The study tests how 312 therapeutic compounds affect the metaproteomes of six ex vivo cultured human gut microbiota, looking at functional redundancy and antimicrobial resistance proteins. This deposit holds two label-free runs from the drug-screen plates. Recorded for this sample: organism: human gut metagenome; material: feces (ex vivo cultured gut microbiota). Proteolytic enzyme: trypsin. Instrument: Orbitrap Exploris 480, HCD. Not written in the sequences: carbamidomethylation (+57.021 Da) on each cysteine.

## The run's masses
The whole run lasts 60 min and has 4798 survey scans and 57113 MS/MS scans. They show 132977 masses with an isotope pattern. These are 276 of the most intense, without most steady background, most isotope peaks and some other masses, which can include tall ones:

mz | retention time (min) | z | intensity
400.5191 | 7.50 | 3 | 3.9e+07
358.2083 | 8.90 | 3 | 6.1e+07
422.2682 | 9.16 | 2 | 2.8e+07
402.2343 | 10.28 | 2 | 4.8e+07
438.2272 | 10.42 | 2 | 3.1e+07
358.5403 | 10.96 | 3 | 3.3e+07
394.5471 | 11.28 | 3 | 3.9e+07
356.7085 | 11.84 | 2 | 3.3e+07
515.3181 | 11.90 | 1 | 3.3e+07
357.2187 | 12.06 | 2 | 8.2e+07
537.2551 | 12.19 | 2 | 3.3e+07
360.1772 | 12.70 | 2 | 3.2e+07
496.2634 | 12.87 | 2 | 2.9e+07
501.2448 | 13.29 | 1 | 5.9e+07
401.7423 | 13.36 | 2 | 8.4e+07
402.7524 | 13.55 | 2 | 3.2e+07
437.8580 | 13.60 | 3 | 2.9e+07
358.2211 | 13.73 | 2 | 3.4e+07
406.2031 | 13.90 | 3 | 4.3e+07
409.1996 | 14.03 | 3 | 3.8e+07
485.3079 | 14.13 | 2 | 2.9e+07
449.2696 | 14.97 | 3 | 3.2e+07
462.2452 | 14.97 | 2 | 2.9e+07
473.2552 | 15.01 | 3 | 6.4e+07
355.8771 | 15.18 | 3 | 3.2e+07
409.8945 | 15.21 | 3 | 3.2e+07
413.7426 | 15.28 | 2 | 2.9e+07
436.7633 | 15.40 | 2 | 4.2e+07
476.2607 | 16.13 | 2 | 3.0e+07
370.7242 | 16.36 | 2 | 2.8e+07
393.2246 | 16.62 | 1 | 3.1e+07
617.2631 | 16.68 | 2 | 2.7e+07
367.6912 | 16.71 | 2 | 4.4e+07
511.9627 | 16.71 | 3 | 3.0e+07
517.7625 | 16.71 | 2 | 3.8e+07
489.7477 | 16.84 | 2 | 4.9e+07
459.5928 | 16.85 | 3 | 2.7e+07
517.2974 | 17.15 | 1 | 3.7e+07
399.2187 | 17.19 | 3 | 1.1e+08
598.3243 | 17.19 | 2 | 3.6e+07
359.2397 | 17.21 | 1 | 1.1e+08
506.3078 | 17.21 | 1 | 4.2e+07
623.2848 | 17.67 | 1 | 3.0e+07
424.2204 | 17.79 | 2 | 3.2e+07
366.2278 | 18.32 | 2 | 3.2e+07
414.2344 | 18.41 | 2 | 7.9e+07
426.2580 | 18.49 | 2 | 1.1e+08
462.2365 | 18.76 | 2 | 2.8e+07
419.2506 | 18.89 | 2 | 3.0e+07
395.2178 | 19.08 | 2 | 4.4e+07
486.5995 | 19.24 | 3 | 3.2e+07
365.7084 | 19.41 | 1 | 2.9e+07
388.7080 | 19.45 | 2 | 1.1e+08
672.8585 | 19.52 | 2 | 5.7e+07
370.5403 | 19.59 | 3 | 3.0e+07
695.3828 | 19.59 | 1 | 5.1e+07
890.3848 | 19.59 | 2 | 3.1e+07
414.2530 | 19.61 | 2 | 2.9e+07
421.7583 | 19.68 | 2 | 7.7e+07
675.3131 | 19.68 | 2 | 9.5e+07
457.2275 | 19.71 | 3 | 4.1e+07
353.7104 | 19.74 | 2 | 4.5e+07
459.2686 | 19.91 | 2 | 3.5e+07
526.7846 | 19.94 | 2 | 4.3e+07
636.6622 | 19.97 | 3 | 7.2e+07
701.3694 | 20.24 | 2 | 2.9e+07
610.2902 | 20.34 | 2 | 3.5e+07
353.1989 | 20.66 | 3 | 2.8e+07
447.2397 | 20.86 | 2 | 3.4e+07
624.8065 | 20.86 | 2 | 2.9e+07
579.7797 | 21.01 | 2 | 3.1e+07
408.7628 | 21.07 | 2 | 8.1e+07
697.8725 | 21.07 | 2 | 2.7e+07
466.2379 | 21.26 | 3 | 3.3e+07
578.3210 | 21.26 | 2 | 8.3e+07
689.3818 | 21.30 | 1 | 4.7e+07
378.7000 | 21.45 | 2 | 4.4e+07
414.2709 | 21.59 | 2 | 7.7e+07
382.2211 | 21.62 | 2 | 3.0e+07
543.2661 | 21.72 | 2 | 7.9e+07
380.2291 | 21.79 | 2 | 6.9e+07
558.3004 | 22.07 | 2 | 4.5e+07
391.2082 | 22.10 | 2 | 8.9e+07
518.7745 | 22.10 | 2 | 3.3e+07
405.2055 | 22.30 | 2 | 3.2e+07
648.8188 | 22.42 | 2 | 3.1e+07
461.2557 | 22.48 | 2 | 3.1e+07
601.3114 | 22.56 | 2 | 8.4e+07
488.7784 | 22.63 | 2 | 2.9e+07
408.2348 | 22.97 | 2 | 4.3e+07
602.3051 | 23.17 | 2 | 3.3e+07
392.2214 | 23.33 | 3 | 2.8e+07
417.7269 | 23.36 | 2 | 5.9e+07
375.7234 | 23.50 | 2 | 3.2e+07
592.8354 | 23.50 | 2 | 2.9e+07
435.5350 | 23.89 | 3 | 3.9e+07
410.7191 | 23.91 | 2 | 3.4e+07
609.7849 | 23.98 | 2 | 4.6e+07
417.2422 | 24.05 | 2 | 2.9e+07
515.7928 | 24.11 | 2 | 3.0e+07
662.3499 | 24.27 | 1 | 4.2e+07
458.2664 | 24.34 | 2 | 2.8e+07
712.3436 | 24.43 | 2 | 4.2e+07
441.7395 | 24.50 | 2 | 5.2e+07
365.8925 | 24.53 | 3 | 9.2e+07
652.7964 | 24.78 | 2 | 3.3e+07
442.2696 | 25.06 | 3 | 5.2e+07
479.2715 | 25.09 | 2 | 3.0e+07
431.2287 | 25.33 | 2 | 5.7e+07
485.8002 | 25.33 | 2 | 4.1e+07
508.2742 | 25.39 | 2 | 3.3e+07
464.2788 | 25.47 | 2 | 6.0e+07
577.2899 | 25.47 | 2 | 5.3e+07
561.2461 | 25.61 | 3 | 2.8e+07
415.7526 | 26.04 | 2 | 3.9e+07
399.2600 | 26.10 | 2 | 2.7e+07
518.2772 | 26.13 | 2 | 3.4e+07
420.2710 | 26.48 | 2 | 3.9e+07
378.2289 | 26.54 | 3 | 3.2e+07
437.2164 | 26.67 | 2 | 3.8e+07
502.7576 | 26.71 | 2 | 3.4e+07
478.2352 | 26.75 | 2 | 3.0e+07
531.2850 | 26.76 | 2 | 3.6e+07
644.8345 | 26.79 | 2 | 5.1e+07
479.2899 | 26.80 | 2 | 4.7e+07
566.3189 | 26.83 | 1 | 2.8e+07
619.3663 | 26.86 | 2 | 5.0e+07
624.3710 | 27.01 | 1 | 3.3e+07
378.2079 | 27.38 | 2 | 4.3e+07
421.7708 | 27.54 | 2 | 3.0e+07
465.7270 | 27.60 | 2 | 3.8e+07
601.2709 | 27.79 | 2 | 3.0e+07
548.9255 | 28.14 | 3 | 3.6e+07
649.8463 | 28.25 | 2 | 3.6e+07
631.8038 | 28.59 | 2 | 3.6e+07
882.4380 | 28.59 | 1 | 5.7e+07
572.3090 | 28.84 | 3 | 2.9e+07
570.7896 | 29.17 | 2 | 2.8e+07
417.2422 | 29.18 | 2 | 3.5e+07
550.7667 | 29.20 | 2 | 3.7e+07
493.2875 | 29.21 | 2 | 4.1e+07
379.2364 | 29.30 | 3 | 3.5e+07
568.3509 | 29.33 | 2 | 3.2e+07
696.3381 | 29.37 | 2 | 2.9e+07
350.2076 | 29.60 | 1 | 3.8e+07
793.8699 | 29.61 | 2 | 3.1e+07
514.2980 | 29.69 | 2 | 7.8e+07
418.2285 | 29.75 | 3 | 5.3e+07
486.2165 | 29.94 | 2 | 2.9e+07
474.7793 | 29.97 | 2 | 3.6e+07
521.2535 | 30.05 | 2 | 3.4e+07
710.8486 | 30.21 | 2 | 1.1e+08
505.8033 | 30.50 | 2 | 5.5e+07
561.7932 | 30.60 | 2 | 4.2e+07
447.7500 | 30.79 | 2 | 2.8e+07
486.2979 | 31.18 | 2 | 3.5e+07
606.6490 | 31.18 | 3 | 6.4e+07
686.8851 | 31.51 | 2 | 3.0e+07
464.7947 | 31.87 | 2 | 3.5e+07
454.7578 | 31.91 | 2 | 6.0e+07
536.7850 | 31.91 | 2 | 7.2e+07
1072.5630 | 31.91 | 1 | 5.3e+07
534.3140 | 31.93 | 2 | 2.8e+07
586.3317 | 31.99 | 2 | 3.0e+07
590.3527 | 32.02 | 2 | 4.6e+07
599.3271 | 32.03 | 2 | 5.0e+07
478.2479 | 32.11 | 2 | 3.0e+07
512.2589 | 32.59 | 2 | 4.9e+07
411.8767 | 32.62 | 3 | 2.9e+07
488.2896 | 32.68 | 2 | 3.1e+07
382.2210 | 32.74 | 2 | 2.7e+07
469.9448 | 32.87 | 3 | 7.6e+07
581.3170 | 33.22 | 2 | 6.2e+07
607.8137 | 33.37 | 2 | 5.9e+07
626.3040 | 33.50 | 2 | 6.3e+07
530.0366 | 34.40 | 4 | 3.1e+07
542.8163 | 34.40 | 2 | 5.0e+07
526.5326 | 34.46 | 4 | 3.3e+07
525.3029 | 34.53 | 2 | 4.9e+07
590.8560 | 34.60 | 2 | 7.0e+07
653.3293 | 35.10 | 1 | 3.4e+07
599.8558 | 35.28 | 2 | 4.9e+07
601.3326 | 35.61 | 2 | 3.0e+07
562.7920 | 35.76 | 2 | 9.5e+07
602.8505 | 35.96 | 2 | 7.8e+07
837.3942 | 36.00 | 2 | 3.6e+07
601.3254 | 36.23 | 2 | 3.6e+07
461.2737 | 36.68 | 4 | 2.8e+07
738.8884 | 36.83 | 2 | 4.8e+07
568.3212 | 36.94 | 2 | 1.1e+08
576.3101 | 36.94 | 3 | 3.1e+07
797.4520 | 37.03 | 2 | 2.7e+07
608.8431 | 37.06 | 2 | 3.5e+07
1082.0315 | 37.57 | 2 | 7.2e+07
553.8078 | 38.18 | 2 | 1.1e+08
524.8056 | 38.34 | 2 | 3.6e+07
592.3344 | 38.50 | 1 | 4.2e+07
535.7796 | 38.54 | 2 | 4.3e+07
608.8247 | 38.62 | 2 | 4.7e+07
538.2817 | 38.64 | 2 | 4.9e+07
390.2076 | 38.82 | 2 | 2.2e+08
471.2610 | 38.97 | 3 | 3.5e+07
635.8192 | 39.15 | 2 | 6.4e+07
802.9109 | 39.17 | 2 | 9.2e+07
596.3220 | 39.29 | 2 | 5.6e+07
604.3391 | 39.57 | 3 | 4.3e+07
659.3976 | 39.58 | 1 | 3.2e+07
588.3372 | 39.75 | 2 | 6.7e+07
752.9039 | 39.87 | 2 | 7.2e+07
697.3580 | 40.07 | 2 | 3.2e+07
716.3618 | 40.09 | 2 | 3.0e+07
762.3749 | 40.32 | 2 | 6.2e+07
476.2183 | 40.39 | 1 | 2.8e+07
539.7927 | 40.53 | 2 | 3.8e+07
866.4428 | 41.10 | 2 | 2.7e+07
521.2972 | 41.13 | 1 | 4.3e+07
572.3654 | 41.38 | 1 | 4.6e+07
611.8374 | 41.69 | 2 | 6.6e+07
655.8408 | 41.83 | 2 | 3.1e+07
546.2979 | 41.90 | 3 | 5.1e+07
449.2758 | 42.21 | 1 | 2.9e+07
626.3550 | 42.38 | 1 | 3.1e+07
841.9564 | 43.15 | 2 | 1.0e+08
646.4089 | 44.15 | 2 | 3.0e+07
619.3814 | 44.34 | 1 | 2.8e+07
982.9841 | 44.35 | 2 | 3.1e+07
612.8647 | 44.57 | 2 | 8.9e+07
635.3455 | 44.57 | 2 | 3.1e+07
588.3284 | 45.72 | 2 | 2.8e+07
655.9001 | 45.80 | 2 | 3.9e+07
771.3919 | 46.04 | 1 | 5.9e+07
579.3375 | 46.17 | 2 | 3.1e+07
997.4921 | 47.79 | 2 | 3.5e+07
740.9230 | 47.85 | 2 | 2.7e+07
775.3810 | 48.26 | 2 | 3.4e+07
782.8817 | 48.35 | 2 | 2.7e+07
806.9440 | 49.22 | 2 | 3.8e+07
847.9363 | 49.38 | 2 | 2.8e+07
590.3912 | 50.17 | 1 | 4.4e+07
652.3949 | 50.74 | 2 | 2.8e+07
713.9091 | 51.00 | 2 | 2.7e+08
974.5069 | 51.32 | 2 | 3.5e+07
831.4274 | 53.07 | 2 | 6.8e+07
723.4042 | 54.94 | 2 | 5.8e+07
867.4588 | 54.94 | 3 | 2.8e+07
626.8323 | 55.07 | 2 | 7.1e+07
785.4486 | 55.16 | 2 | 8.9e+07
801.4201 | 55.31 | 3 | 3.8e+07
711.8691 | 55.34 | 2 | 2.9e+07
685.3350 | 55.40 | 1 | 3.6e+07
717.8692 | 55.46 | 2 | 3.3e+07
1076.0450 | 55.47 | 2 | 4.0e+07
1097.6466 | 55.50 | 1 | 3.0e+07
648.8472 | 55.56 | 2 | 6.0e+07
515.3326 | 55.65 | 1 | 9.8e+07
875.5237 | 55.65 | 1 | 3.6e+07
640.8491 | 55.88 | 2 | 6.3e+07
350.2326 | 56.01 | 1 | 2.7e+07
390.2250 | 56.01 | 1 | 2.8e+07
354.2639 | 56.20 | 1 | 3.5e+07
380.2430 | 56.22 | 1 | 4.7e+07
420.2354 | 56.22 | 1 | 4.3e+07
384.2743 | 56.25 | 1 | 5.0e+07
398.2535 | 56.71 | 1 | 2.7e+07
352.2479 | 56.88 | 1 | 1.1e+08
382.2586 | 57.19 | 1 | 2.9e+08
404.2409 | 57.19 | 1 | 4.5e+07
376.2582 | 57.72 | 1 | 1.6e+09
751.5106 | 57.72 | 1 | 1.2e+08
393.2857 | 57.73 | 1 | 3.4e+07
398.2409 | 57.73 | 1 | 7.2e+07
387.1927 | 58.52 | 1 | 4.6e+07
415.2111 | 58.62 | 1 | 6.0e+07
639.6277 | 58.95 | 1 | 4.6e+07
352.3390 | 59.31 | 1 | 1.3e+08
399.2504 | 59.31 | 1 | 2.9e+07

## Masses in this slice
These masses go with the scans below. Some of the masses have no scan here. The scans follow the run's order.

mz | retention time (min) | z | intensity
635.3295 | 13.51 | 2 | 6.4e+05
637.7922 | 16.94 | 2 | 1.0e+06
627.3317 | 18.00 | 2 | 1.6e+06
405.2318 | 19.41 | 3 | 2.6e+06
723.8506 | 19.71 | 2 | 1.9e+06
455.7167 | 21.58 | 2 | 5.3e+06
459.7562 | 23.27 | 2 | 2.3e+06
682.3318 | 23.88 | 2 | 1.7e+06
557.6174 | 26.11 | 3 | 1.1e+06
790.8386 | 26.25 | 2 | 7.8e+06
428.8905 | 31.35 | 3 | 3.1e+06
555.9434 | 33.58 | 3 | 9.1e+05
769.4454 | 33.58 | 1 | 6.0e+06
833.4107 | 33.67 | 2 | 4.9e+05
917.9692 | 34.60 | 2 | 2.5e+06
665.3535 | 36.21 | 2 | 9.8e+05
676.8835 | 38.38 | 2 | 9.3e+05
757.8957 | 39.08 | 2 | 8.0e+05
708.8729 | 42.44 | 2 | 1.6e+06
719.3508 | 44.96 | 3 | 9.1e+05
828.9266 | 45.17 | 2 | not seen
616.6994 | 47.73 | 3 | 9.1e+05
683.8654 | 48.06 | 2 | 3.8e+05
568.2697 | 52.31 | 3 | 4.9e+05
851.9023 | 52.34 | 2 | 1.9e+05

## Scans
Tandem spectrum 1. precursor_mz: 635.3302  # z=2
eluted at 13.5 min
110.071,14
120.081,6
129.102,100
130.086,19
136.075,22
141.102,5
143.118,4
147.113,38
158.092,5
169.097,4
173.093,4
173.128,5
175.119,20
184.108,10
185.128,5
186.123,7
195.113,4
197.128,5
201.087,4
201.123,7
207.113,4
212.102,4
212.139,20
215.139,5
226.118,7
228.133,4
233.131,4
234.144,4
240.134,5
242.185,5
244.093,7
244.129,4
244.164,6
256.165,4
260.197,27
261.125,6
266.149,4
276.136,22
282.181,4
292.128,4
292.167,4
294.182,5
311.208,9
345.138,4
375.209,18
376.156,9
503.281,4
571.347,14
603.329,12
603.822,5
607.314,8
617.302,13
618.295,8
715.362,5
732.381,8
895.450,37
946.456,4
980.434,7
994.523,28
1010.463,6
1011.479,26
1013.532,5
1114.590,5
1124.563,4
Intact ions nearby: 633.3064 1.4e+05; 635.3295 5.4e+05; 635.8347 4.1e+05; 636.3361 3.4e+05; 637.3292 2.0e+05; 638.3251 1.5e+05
Interpretation: M[+15.9949]KVYQTNEIK, 99%
Interpreted peaks: {"y1-H2O+": 129.102, "y1-NH3+": 130.086, "Y immonium": 136.075, "y1+": 147.113, "b2-CH4SO+": 212.139, "y2-H2O+": 242.185, "y2+": 260.197, "b2+": 276.136, "b3-CH4SO+": 311.208, "internal TNE": 345.138, "b3+": 375.209, "y4+": 503.281, "precursor-CH4SO++": 603.329, "y6-NH3+": 715.362, "y6+": 732.381, "y7+": 895.450, "b8-CH4SO+": 946.456, "y8+": 994.523, "b8+": 1010.463}

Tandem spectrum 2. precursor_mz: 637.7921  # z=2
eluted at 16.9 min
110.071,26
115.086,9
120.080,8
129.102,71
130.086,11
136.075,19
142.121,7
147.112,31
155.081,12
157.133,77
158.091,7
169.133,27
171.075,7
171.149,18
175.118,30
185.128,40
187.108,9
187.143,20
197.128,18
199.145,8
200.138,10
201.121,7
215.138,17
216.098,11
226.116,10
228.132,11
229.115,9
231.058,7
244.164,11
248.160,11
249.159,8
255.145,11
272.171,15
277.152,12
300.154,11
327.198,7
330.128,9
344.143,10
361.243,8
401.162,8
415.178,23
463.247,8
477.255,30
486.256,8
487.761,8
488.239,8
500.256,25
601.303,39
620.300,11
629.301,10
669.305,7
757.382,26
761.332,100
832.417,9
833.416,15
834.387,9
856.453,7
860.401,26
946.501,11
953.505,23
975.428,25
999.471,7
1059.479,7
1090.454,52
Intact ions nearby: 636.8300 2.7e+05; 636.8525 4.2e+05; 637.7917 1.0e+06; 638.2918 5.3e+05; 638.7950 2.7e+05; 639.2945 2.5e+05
Interpretation: ALDDVCTGGNPR, 99%
Interpreted peaks: {"a2+": 157.133, "y1-NH3+": 158.091, "y1+": 175.118, "b2+": 185.128, "internal LD-CO": 201.121, "internal TGG": 216.098, "internal LD": 229.115, "internal DD": 231.058, "y2-NH3+": 255.145, "y2+": 272.171, "b3+": 300.154, "internal DDV": 330.128, "internal LDD": 344.143, "b4+": 415.178, "y5+": 500.256, "y6+": 601.303, "y7+": 761.332, "y8+": 860.401, "y9+": 975.428, "y10+": 1090.454}

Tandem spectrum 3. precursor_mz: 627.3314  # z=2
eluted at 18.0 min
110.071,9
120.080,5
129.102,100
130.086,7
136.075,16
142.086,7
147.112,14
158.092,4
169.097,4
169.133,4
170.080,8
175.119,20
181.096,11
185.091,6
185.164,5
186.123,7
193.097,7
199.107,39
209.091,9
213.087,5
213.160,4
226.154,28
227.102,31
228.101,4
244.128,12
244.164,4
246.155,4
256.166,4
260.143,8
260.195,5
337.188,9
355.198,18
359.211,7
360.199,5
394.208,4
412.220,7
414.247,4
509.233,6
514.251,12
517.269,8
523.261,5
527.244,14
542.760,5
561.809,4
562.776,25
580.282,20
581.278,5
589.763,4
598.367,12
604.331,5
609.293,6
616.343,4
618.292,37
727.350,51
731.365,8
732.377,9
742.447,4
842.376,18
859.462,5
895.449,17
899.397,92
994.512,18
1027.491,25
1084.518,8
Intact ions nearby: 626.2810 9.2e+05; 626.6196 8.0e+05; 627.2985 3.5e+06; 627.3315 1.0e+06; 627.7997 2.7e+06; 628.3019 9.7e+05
Relative to scan 1, this peptide measures about 16.00 Da lighter. Shared peaks include that scan's y1+, y2+, y6+, y7+ and y8+. Shifted by that mass: scan 1's b2+ to 260.143, b3+ to 359.211.
Interpretation: MKVYQTNEIK, 90%
Interpreted peaks: {"y1-H2O+": 129.102, "y1-NH3+": 130.086, "Y immonium": 136.075, "y1+": 147.112, "b2+": 260.143, "y2+": 260.195, "b3+": 359.211, "y9++": 561.809, "y5+": 604.331, "y6+": 732.377, "y7+": 895.449, "y8+": 994.512}

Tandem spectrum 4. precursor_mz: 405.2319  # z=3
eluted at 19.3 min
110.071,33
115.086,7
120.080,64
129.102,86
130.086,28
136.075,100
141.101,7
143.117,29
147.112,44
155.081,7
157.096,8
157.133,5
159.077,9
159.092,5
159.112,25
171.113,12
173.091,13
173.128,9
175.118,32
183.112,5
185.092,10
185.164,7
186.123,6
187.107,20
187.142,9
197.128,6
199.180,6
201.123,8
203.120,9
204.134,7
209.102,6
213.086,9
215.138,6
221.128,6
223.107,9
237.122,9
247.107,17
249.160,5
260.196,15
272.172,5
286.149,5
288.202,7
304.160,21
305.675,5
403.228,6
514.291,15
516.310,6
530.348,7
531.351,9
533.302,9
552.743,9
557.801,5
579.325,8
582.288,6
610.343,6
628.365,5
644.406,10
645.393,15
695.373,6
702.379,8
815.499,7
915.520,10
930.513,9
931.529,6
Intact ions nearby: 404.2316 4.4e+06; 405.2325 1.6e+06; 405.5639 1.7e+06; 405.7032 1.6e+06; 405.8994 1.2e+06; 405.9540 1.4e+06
Interpretation: VSPDANKLEIK, 99%
Interpreted peaks: {"y1-H2O+": 129.102, "y1-NH3+": 130.086, "y1+": 147.112, "a2+": 159.112, "b2+": 187.107, "y2+": 260.196, "y9++": 514.291, "y10++": 557.801, "y7+": 815.499, "y8+": 930.513}

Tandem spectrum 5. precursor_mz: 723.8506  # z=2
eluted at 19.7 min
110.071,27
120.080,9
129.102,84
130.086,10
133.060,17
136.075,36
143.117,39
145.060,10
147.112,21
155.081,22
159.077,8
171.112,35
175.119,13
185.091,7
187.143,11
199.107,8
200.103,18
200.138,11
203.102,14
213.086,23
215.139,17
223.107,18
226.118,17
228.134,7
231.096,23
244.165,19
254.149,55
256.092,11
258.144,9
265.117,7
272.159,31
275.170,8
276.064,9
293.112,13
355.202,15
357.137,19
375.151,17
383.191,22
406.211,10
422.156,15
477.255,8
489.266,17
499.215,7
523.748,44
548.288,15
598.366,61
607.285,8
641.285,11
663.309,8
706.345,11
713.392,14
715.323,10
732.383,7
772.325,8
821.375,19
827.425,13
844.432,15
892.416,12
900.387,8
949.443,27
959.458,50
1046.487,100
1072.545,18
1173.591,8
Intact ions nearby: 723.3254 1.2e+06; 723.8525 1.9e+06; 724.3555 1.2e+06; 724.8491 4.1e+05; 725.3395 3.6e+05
Interpretation: GSETIDMDPTRPK, 99%
Interpreted peaks: {"y1-H2O+": 129.102, "y1-NH3+": 130.086, "b2+": 145.060, "y1+": 147.112, "y2+": 244.165, "b3-H2O+": 256.092, "b4-H2O+": 357.137, "b4+": 375.151, "y5+": 598.366, "y6+": 713.392, "y7+": 844.432, "y8+": 959.458, "y9+": 1072.545, "y10+": 1173.591}

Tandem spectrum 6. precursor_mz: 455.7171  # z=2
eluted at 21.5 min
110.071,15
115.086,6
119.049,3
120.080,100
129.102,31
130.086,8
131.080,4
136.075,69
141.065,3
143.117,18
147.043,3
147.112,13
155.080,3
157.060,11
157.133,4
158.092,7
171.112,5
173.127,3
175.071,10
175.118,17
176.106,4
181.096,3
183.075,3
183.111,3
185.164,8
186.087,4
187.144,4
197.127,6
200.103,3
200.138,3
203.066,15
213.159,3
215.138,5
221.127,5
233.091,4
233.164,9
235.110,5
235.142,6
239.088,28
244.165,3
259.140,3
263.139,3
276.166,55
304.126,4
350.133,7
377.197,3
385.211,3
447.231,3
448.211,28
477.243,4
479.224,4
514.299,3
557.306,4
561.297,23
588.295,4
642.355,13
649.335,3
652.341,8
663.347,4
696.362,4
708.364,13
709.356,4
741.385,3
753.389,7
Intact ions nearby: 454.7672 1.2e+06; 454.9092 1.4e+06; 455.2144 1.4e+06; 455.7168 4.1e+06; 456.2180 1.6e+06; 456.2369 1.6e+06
Interpretation: SDFLGDTR, 98%
Interpreted peaks: {"F immonium": 120.080, "internal LG-CO": 143.117, "y1-NH3+": 158.092, "internal LG": 171.112, "a2+": 175.071, "y1+": 175.118, "b2+": 203.066, "y2-NH3+": 259.140, "y2+": 276.166, "b3+": 350.133, "y4+": 448.211, "y5+": 561.297, "y6+": 708.364}

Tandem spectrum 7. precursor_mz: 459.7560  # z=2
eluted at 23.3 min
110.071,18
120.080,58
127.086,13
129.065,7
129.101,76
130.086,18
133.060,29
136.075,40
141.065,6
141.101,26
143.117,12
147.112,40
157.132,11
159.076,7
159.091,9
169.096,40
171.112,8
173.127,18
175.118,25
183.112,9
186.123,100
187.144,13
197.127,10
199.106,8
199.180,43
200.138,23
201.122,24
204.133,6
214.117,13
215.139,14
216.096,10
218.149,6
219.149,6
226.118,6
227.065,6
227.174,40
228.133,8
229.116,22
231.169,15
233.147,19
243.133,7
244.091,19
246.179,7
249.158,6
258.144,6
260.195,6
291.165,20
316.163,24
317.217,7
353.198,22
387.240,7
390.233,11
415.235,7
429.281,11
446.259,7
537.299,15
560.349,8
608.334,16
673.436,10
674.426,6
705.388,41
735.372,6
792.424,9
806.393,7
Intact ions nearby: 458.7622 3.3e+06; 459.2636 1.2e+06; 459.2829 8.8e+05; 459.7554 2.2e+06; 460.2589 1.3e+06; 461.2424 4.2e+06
Interpretation: NVPAFVSGK, 99%
Interpreted peaks: {"F immonium": 120.080, "y1-H2O+": 129.101, "y1-NH3+": 130.086, "y1+": 147.112, "a2+": 186.123, "y2+": 204.133, "b2+": 214.117, "y3+": 291.165, "internal PAF": 316.163, "y7++": 353.198, "y4+": 390.233, "internal VPAF": 415.235, "y5+": 537.299, "y6+": 608.334, "y7+": 705.388}

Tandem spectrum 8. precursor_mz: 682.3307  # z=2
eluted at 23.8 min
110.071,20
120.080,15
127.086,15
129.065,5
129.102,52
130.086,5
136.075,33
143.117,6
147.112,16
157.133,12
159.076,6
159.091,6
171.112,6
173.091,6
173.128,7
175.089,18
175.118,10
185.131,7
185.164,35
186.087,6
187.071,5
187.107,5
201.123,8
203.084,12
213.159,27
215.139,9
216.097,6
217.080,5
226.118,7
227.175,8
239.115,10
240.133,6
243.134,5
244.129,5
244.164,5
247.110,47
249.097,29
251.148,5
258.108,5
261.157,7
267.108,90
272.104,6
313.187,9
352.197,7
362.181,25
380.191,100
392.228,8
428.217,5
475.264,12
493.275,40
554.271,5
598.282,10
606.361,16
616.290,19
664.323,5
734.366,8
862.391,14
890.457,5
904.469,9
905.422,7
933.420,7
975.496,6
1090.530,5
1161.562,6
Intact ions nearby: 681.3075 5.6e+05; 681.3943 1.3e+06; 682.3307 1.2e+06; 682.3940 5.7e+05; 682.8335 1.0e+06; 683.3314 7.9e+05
Interpretation: AMADAGLSASDINK, 90%
Interpreted peaks: {"y1-H2O+": 129.102, "y1-NH3+": 130.086, "y1+": 147.112, "a2+": 175.089, "b2+": 203.084, "y2-NH3+": 244.129, "y2+": 261.157, "y7+": 734.366, "y9+": 904.469, "y10+": 975.496, "y11+": 1090.530, "y12+": 1161.562}

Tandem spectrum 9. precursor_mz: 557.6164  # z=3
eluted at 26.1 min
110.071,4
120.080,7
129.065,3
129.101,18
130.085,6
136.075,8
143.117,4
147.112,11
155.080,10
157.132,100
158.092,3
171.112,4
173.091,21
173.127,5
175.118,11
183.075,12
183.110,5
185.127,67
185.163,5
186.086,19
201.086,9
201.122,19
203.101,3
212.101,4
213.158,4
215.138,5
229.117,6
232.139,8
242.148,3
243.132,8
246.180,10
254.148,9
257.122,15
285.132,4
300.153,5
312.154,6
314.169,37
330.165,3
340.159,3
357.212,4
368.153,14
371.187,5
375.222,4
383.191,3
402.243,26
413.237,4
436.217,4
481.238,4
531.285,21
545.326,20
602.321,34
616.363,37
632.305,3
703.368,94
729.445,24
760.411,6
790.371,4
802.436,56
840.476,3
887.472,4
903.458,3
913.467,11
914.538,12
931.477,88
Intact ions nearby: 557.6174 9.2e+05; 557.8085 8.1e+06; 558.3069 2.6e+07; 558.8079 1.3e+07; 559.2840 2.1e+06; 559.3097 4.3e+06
Interpretation: unidentified

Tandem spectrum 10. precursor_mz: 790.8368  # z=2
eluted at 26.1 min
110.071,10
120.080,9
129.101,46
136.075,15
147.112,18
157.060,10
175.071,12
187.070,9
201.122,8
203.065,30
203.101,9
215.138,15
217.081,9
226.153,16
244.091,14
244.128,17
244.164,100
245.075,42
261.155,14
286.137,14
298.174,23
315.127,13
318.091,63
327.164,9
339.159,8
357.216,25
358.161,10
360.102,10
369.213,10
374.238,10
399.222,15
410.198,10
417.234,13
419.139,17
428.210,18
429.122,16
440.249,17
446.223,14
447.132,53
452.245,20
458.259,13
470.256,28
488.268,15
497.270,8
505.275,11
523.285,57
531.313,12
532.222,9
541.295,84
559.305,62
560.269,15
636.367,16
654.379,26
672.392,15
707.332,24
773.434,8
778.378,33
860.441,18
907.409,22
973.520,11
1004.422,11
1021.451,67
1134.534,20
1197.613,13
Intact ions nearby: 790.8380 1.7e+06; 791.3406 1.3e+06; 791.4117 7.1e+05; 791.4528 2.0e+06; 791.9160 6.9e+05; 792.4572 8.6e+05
Interpretation: SDDEINEAFNSDPK, 99%
Interpreted peaks: {"F immonium": 120.080, "y1-H2O+": 129.101, "y1+": 147.112, "a2+": 175.071, "b2+": 203.065, "y2-H2O+": 226.153, "y2+": 244.164, "internal NEA": 315.127, "b3+": 318.091, "internal DEI": 358.161, "internal DDE": 360.102, "a4+": 419.139, "y4-H2O+": 428.210, "b4-H2O+": 429.122, "y4+": 446.223, "b4+": 447.132, "y5+": 560.269, "y6+": 707.332, "y8+": 907.409, "y9-NH3+": 1004.422, "y9+": 1021.451, "y10+": 1134.534}

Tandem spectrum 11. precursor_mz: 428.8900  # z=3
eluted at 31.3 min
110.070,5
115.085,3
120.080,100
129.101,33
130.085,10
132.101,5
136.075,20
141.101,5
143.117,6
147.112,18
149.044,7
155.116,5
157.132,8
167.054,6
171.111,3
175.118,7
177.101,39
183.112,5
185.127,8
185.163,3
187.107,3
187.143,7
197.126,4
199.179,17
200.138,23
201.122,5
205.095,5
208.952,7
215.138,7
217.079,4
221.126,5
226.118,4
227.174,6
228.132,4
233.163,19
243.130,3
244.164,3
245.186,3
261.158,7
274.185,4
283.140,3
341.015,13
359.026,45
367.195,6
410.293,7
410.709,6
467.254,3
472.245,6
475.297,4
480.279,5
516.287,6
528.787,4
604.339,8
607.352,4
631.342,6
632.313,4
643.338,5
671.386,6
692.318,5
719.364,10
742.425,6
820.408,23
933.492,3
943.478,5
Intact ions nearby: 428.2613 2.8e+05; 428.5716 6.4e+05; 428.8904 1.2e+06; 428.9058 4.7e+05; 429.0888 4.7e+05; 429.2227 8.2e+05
Interpretation: GFFLTDETARK, 99%
Interpreted peaks: {"F immonium": 120.080, "y1-H2O+": 129.101, "y1-NH3+": 130.085, "y1+": 147.112, "a2+": 177.101, "b2+": 205.095, "y7++": 410.709, "y8++": 467.254, "y4+": 475.297, "y5+": 604.339, "y6+": 719.364, "y7+": 820.408, "y8+": 933.492}

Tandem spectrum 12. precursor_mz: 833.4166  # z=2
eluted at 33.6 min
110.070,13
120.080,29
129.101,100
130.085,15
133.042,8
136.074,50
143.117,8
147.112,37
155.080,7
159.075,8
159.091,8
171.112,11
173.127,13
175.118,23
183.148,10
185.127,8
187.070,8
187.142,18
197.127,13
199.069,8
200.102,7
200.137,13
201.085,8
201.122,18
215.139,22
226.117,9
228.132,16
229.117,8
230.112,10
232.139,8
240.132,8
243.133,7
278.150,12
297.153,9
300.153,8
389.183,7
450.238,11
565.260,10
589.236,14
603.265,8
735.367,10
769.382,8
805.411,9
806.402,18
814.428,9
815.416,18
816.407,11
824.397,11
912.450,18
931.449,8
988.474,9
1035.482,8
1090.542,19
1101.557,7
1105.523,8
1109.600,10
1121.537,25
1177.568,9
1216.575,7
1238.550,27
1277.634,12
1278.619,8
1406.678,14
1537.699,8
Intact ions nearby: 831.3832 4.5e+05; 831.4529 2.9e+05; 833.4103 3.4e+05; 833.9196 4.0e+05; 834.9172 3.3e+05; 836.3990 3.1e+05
Interpretation: KMEGVSDIAGIDTAMK, 99%
Interpreted peaks: {"y1-H2O+": 129.101, "y1-NH3+": 130.085, "y1+": 147.112, "y2+": 278.150, "internal DIA": 300.153, "b3+": 389.183, "y4+": 450.238, "y5+": 565.260, "y7+": 735.367, "y8+": 806.402, "precursor-H2O++": 824.397, "b9+": 931.449, "b10+": 988.474, "b11+": 1101.557, "y11+": 1121.537, "b12+": 1216.575, "y13+": 1277.634, "y14+": 1406.678, "y15+": 1537.699}

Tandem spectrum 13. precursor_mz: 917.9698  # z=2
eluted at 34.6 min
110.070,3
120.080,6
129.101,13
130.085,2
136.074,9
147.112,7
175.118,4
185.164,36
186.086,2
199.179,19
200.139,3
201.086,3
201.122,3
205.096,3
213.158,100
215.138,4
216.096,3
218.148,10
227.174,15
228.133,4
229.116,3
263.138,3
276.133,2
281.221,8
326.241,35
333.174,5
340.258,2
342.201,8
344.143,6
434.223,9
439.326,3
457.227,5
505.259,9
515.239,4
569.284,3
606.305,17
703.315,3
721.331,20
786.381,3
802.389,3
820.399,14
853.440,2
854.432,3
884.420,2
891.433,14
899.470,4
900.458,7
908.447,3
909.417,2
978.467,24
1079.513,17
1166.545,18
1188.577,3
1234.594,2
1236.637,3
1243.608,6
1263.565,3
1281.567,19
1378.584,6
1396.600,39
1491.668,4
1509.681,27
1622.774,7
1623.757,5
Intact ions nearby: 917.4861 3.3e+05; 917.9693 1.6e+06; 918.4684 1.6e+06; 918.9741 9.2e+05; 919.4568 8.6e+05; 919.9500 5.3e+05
Interpretation: VLILDDSTSAVDTATDAK, 99%
Interpreted peaks: {"y1-H2O+": 129.101, "y1-NH3+": 130.085, "y1+": 147.112, "a2+": 185.164, "internal LI-CO": 199.179, "y2-H2O+": 200.139, "y2-NH3+": 201.122, "b2+": 213.158, "y2+": 218.148, "internal LI": 227.174, "internal LD": 229.116, "b3+": 326.241, "y3+": 333.174, "internal LIL": 340.258, "internal ILD": 342.201, "internal LDD": 344.143, "y4+": 434.223, "b4+": 439.326, "internal ILDD": 457.227, "y5+": 505.259, "y6+": 606.305, "y7-H2O+": 703.315, "y7+": 721.331, "y8-H2O+": 802.389, "y8+": 820.399, "y9+": 891.433, "y10+": 978.467, "y11+": 1079.513, "y12+": 1166.545, "y13-H2O+": 1263.565, "y13+": 1281.567, "y14-H2O+": 1378.584, "y14+": 1396.600, "y15-H2O+": 1491.668, "y15+": 1509.681, "y16+": 1622.774}

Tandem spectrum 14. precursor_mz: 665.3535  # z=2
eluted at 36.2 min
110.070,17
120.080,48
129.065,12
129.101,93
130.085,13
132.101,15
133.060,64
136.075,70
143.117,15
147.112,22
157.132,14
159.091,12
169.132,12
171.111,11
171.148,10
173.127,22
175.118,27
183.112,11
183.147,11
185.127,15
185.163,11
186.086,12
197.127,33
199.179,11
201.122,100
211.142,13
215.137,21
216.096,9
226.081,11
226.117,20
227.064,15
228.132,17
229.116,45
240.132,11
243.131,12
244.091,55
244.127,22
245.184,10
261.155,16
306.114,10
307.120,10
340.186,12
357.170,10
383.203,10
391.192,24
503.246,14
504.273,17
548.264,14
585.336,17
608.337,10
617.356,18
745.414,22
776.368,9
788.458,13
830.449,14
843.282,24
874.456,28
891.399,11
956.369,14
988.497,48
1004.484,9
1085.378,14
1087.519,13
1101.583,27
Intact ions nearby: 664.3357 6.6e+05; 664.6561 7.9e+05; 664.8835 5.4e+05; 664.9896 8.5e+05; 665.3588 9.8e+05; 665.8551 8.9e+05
Interpretation: DILNEQLISER, 99%
Interpreted peaks: {"y1+": 175.118, "a2+": 201.122, "b2+": 229.116, "y3+": 391.192, "y4+": 504.273, "y5+": 617.356, "y6+": 745.414, "y7+": 874.456, "y8+": 988.497, "y9+": 1101.583}

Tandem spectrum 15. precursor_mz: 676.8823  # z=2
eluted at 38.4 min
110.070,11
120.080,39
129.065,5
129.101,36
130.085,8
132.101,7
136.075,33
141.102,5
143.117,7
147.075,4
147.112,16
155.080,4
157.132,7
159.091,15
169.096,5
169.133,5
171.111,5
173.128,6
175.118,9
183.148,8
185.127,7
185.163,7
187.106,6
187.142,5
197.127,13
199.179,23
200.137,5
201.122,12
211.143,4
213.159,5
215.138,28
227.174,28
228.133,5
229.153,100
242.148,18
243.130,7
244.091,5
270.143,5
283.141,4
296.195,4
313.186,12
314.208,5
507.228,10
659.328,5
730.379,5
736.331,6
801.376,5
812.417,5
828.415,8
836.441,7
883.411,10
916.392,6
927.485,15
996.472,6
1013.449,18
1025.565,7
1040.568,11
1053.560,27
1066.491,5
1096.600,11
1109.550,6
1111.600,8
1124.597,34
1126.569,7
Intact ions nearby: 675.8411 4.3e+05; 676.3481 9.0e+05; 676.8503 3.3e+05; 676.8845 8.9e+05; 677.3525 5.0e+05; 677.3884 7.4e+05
Interpretation: GALALVERNEAPL, 99%
Interpreted peaks: {"b2+": 129.065, "y1+": 132.101, "y2-H2O+": 211.143, "y2+": 229.153, "b3+": 242.148, "b4+": 313.186, "y7+": 828.415, "y8+": 927.485, "a10+": 1025.565, "y9+": 1040.568, "b10+": 1053.560, "a11+": 1096.600, "y10+": 1111.600, "b11+": 1124.597}

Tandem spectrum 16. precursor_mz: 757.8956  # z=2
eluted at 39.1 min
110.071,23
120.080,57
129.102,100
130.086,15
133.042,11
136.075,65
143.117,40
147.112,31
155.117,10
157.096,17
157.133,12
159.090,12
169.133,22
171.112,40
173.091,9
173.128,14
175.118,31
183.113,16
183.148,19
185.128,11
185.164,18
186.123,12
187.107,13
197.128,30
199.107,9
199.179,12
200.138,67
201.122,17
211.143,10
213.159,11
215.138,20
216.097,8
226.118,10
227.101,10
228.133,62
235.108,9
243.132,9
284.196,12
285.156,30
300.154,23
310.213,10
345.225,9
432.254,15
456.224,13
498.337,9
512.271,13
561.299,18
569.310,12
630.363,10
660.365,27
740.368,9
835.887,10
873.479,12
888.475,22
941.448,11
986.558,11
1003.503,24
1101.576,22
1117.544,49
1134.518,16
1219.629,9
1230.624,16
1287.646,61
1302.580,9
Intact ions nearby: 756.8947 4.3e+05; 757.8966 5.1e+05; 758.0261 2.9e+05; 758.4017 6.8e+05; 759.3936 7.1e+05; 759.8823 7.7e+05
Interpretation: NLGLNDEVVEGLSR, 99%
Interpreted peaks: {"y1+": 175.118, "a2+": 200.138, "b2+": 228.133, "internal LGL": 284.196, "b3+": 285.156, "internal EGL": 300.154, "y4+": 432.254, "y5+": 561.299, "y6+": 660.365, "y8+": 888.475, "y9+": 1003.503, "y10+": 1117.544, "y11+": 1230.624, "y12+": 1287.646}

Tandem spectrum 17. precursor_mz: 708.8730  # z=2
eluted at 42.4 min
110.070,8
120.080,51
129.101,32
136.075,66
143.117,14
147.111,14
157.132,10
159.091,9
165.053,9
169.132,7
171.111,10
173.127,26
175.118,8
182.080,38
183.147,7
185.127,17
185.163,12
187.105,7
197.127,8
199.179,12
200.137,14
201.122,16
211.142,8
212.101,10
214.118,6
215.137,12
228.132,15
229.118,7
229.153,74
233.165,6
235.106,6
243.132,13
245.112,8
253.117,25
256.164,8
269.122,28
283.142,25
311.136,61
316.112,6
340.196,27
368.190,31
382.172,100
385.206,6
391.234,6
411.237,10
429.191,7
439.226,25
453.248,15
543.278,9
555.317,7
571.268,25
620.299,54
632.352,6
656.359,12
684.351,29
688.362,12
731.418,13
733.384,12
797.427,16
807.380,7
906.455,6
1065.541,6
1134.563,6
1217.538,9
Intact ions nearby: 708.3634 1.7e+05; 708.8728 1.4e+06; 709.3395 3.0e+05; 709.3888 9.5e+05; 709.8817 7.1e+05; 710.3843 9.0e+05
Interpretation: no reliable match

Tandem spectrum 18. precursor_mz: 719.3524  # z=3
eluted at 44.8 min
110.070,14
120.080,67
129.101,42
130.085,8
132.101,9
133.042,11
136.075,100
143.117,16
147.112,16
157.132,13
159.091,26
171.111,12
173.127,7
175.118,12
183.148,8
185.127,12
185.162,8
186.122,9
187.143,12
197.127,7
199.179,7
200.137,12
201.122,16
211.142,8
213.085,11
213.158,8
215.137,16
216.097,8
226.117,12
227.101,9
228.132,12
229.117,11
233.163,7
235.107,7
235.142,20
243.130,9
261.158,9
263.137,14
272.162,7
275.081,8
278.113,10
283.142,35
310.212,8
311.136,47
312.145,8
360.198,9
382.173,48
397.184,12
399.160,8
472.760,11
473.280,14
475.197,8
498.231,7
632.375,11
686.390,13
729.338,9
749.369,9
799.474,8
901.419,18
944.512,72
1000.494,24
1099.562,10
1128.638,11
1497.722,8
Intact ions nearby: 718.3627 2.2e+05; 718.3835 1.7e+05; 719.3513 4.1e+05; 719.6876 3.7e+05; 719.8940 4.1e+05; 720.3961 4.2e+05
Interpretation: CGGSLIAPDWVVTAGHCISR, 90%
Interpreted peaks: {"H immonium": 110.070, "a1+": 133.042, "W immonium": 159.091, "y1+": 175.118, "b3+": 275.081, "b5+": 475.197, "y6+": 729.338, "y13++": 749.369, "y8+": 901.419, "y9+": 1000.494, "y10+": 1099.562, "y13+": 1497.722}

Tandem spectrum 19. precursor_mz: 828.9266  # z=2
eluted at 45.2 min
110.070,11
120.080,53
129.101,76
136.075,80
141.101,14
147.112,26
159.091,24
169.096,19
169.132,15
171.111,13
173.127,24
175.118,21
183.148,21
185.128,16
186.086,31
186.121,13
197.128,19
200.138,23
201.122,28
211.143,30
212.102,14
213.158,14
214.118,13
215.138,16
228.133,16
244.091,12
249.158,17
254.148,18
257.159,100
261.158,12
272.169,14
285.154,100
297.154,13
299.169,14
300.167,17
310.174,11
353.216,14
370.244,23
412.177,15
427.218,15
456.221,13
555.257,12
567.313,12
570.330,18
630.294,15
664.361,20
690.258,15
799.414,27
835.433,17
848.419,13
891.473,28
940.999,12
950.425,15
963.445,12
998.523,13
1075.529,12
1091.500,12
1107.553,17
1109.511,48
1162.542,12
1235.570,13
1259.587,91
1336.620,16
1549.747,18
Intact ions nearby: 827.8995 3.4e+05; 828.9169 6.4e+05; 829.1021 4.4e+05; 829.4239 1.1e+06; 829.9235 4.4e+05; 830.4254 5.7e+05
Interpretation: AGGVIPAQDYDFLYK, 90%
Interpreted peaks: {"F immonium": 120.080, "y1-H2O+": 129.101, "Y immonium": 136.075, "y1+": 147.112, "b3+": 186.086, "internal GGV": 214.118, "a4+": 257.159, "b4+": 285.154, "internal PAQ": 297.154, "y2+": 310.174, "internal PAQD": 412.177, "y4+": 570.330, "y10++": 630.294, "y6+": 848.419, "y7+": 963.445, "y8+": 1091.500, "y9+": 1162.542, "y10+": 1259.587}

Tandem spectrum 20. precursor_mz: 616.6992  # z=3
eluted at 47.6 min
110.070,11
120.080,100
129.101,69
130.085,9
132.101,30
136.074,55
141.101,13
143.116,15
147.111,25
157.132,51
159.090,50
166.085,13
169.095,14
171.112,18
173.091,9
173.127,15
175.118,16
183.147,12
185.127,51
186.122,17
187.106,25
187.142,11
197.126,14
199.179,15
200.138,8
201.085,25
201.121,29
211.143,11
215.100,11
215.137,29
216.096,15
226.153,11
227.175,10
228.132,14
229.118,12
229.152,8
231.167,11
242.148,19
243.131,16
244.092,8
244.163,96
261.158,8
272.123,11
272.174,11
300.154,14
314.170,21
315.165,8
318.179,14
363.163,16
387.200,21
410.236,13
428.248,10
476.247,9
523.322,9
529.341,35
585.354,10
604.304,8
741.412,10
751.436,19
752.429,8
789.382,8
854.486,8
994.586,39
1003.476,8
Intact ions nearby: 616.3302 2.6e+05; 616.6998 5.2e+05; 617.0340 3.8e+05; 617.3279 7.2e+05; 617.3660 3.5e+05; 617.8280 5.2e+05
Interpretation: IAELEGKIPALQIIDPK, 90%
Interpreted peaks: {"y1-H2O+": 129.101, "y1-NH3+": 130.085, "y1+": 147.111, "a2+": 157.132, "b2+": 185.127, "y2-H2O+": 226.153, "y2+": 244.163, "internal LEG": 300.154, "b3+": 314.170, "internal EGK": 315.165, "internal PALQ": 410.236, "internal LEGK": 428.248, "internal PALQI": 523.322, "y5+": 585.354, "b7+": 741.412, "b8+": 854.486, "y9+": 994.586}

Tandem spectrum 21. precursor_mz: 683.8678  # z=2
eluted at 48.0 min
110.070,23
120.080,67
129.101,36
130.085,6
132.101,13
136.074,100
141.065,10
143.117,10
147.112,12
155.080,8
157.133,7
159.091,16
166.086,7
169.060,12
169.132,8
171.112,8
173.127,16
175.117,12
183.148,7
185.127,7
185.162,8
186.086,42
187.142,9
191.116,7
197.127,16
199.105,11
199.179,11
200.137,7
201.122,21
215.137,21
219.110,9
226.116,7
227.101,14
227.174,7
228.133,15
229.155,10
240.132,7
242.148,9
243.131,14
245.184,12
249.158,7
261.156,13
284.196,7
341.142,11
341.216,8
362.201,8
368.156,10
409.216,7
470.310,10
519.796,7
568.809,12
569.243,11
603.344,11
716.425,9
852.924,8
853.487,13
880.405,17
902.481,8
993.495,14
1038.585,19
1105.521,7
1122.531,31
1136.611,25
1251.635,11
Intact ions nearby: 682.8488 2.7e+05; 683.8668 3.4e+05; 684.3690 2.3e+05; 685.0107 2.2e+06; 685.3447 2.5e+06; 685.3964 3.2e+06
Interpretation: GTLHLNDELEIL, 80% or other, 20%
Interpreted peaks: {"H immonium": 110.070, "y1+": 132.101, "b2-H2O+": 141.065, "y2-H2O+": 227.174, "y2+": 245.184, "b4+": 409.216, "b8+": 880.405, "b9+": 993.495, "b10-NH3+": 1105.521, "b10+": 1122.531}

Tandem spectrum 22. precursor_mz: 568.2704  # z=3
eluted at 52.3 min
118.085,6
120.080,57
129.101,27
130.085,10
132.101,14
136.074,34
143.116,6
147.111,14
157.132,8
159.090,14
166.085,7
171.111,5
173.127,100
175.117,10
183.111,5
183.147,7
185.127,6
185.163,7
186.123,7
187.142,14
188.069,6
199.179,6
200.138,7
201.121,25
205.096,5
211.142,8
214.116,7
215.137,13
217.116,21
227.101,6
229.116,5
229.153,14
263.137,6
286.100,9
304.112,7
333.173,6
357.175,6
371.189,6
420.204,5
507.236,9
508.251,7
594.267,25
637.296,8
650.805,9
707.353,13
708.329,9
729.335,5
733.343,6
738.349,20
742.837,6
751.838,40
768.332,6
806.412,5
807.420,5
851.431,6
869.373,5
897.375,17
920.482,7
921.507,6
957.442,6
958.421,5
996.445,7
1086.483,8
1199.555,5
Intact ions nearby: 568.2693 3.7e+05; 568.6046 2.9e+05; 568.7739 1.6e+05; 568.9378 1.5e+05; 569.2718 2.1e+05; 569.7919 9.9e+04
Interpretation: SLSDTLEEVLSSSGEK and a sodium ion in place of a proton (+21.982 Da), position not fixed by the fragments, 90%
Interpreted peaks: {"y1-H2O+": 129.101, "y1-NH3+": 130.085, "y1+": 147.111, "a2+": 173.127, "b2-H2O+": 183.111, "internal TL-CO": 187.142, "b2+": 201.121, "internal TL": 215.137, "internal EV": 229.116, "internal SDT-H2O": 286.100, "internal SDT": 304.112, "y3+": 333.173, "y4+": 420.204, "y5+": 507.236, "y6+": 594.267, "y12++": 650.805, "y7+": 707.353, "y13++": 708.329, "y14-H2O++": 742.837, "y14++": 751.838, "b7+": 768.332, "y8+": 806.412, "y8+ isotope": 807.420, "a8+": 869.373, "b8+": 897.375, "b9+": 996.445, "y10+": 1086.483, "y11+": 1199.555}

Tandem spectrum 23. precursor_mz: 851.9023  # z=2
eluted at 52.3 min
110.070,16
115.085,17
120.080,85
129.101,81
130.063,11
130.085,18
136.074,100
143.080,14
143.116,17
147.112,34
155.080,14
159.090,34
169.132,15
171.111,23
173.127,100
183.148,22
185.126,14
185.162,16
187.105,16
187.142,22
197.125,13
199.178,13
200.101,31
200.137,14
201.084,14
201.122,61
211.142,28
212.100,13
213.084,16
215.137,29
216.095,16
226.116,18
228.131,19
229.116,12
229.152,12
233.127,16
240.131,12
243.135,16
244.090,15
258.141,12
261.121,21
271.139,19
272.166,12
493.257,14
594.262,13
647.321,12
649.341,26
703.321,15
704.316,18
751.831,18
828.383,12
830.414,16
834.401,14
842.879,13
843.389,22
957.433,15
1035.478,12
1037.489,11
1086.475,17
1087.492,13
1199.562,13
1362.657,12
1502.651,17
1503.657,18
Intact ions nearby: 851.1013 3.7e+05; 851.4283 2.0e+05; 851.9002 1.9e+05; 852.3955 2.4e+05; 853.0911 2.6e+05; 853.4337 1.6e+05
Interpretation: SLSDTLEEVLSSSGEK, carrying a sodium ion in place of a proton (+21.982 Da) at an undetermined site, 40% or other, 60%
Interpreted peaks: {"y1-H2O+": 129.101, "y1-NH3+": 130.085, "y1+": 147.112, "a2+": 173.127, "b2+": 201.122, "y2-H2O+": 258.141, "y6+": 594.262, "y14++": 751.831, "precursor-H2O++": 842.879, "precursor-NH3++": 843.389, "y9+": 957.433, "y10+": 1086.475, "y11+": 1199.562, "y14+": 1502.651, "y14+ isotope": 1503.657}

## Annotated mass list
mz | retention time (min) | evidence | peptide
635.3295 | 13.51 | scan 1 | M[+15.9949]KVYQTNEIK
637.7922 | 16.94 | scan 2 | ALDDVCTGGNPR
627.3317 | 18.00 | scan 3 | MKVYQTNEIK
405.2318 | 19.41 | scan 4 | VSPDANKLEIK
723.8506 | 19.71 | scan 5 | GSETIDMDPTRPK
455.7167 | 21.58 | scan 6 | SDFLGDTR
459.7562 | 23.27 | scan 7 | NVPAFVSGK
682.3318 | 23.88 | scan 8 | AMADAGLSASDINK
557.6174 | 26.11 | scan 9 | no label
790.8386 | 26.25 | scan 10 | SDDEINEAFNSDPK
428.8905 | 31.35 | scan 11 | GFFLTDETARK
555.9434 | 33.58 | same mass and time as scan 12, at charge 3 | KMEGVSDIAGIDTAMK
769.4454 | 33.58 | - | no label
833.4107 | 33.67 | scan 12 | KMEGVSDIAGIDTAMK
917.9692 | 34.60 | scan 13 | VLILDDSTSAVDTATDAK
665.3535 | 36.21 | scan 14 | DILNEQLISER
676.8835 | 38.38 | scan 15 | GALALVERNEAPL
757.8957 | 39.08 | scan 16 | NLGLNDEVVEGLSR
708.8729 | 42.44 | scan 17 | no label
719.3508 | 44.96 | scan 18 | CGGSLIAPDWVVTAGHCISR
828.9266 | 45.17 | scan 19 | AGGVIPAQDYDFLYK
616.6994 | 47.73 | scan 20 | IAELEGKIPALQIIDPK
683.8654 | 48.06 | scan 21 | GTLHLNDELEIL (uncertain)
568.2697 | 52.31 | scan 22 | SLSDTLEEVLSSSGEK with a sodium ion in place of a proton (+21.982 Da) (unlocalised)
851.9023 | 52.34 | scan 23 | SLSDTLEEVLSSSGEK and a sodium ion in place of a proton (+21.982 Da), position not fixed by the fragments (only a guess)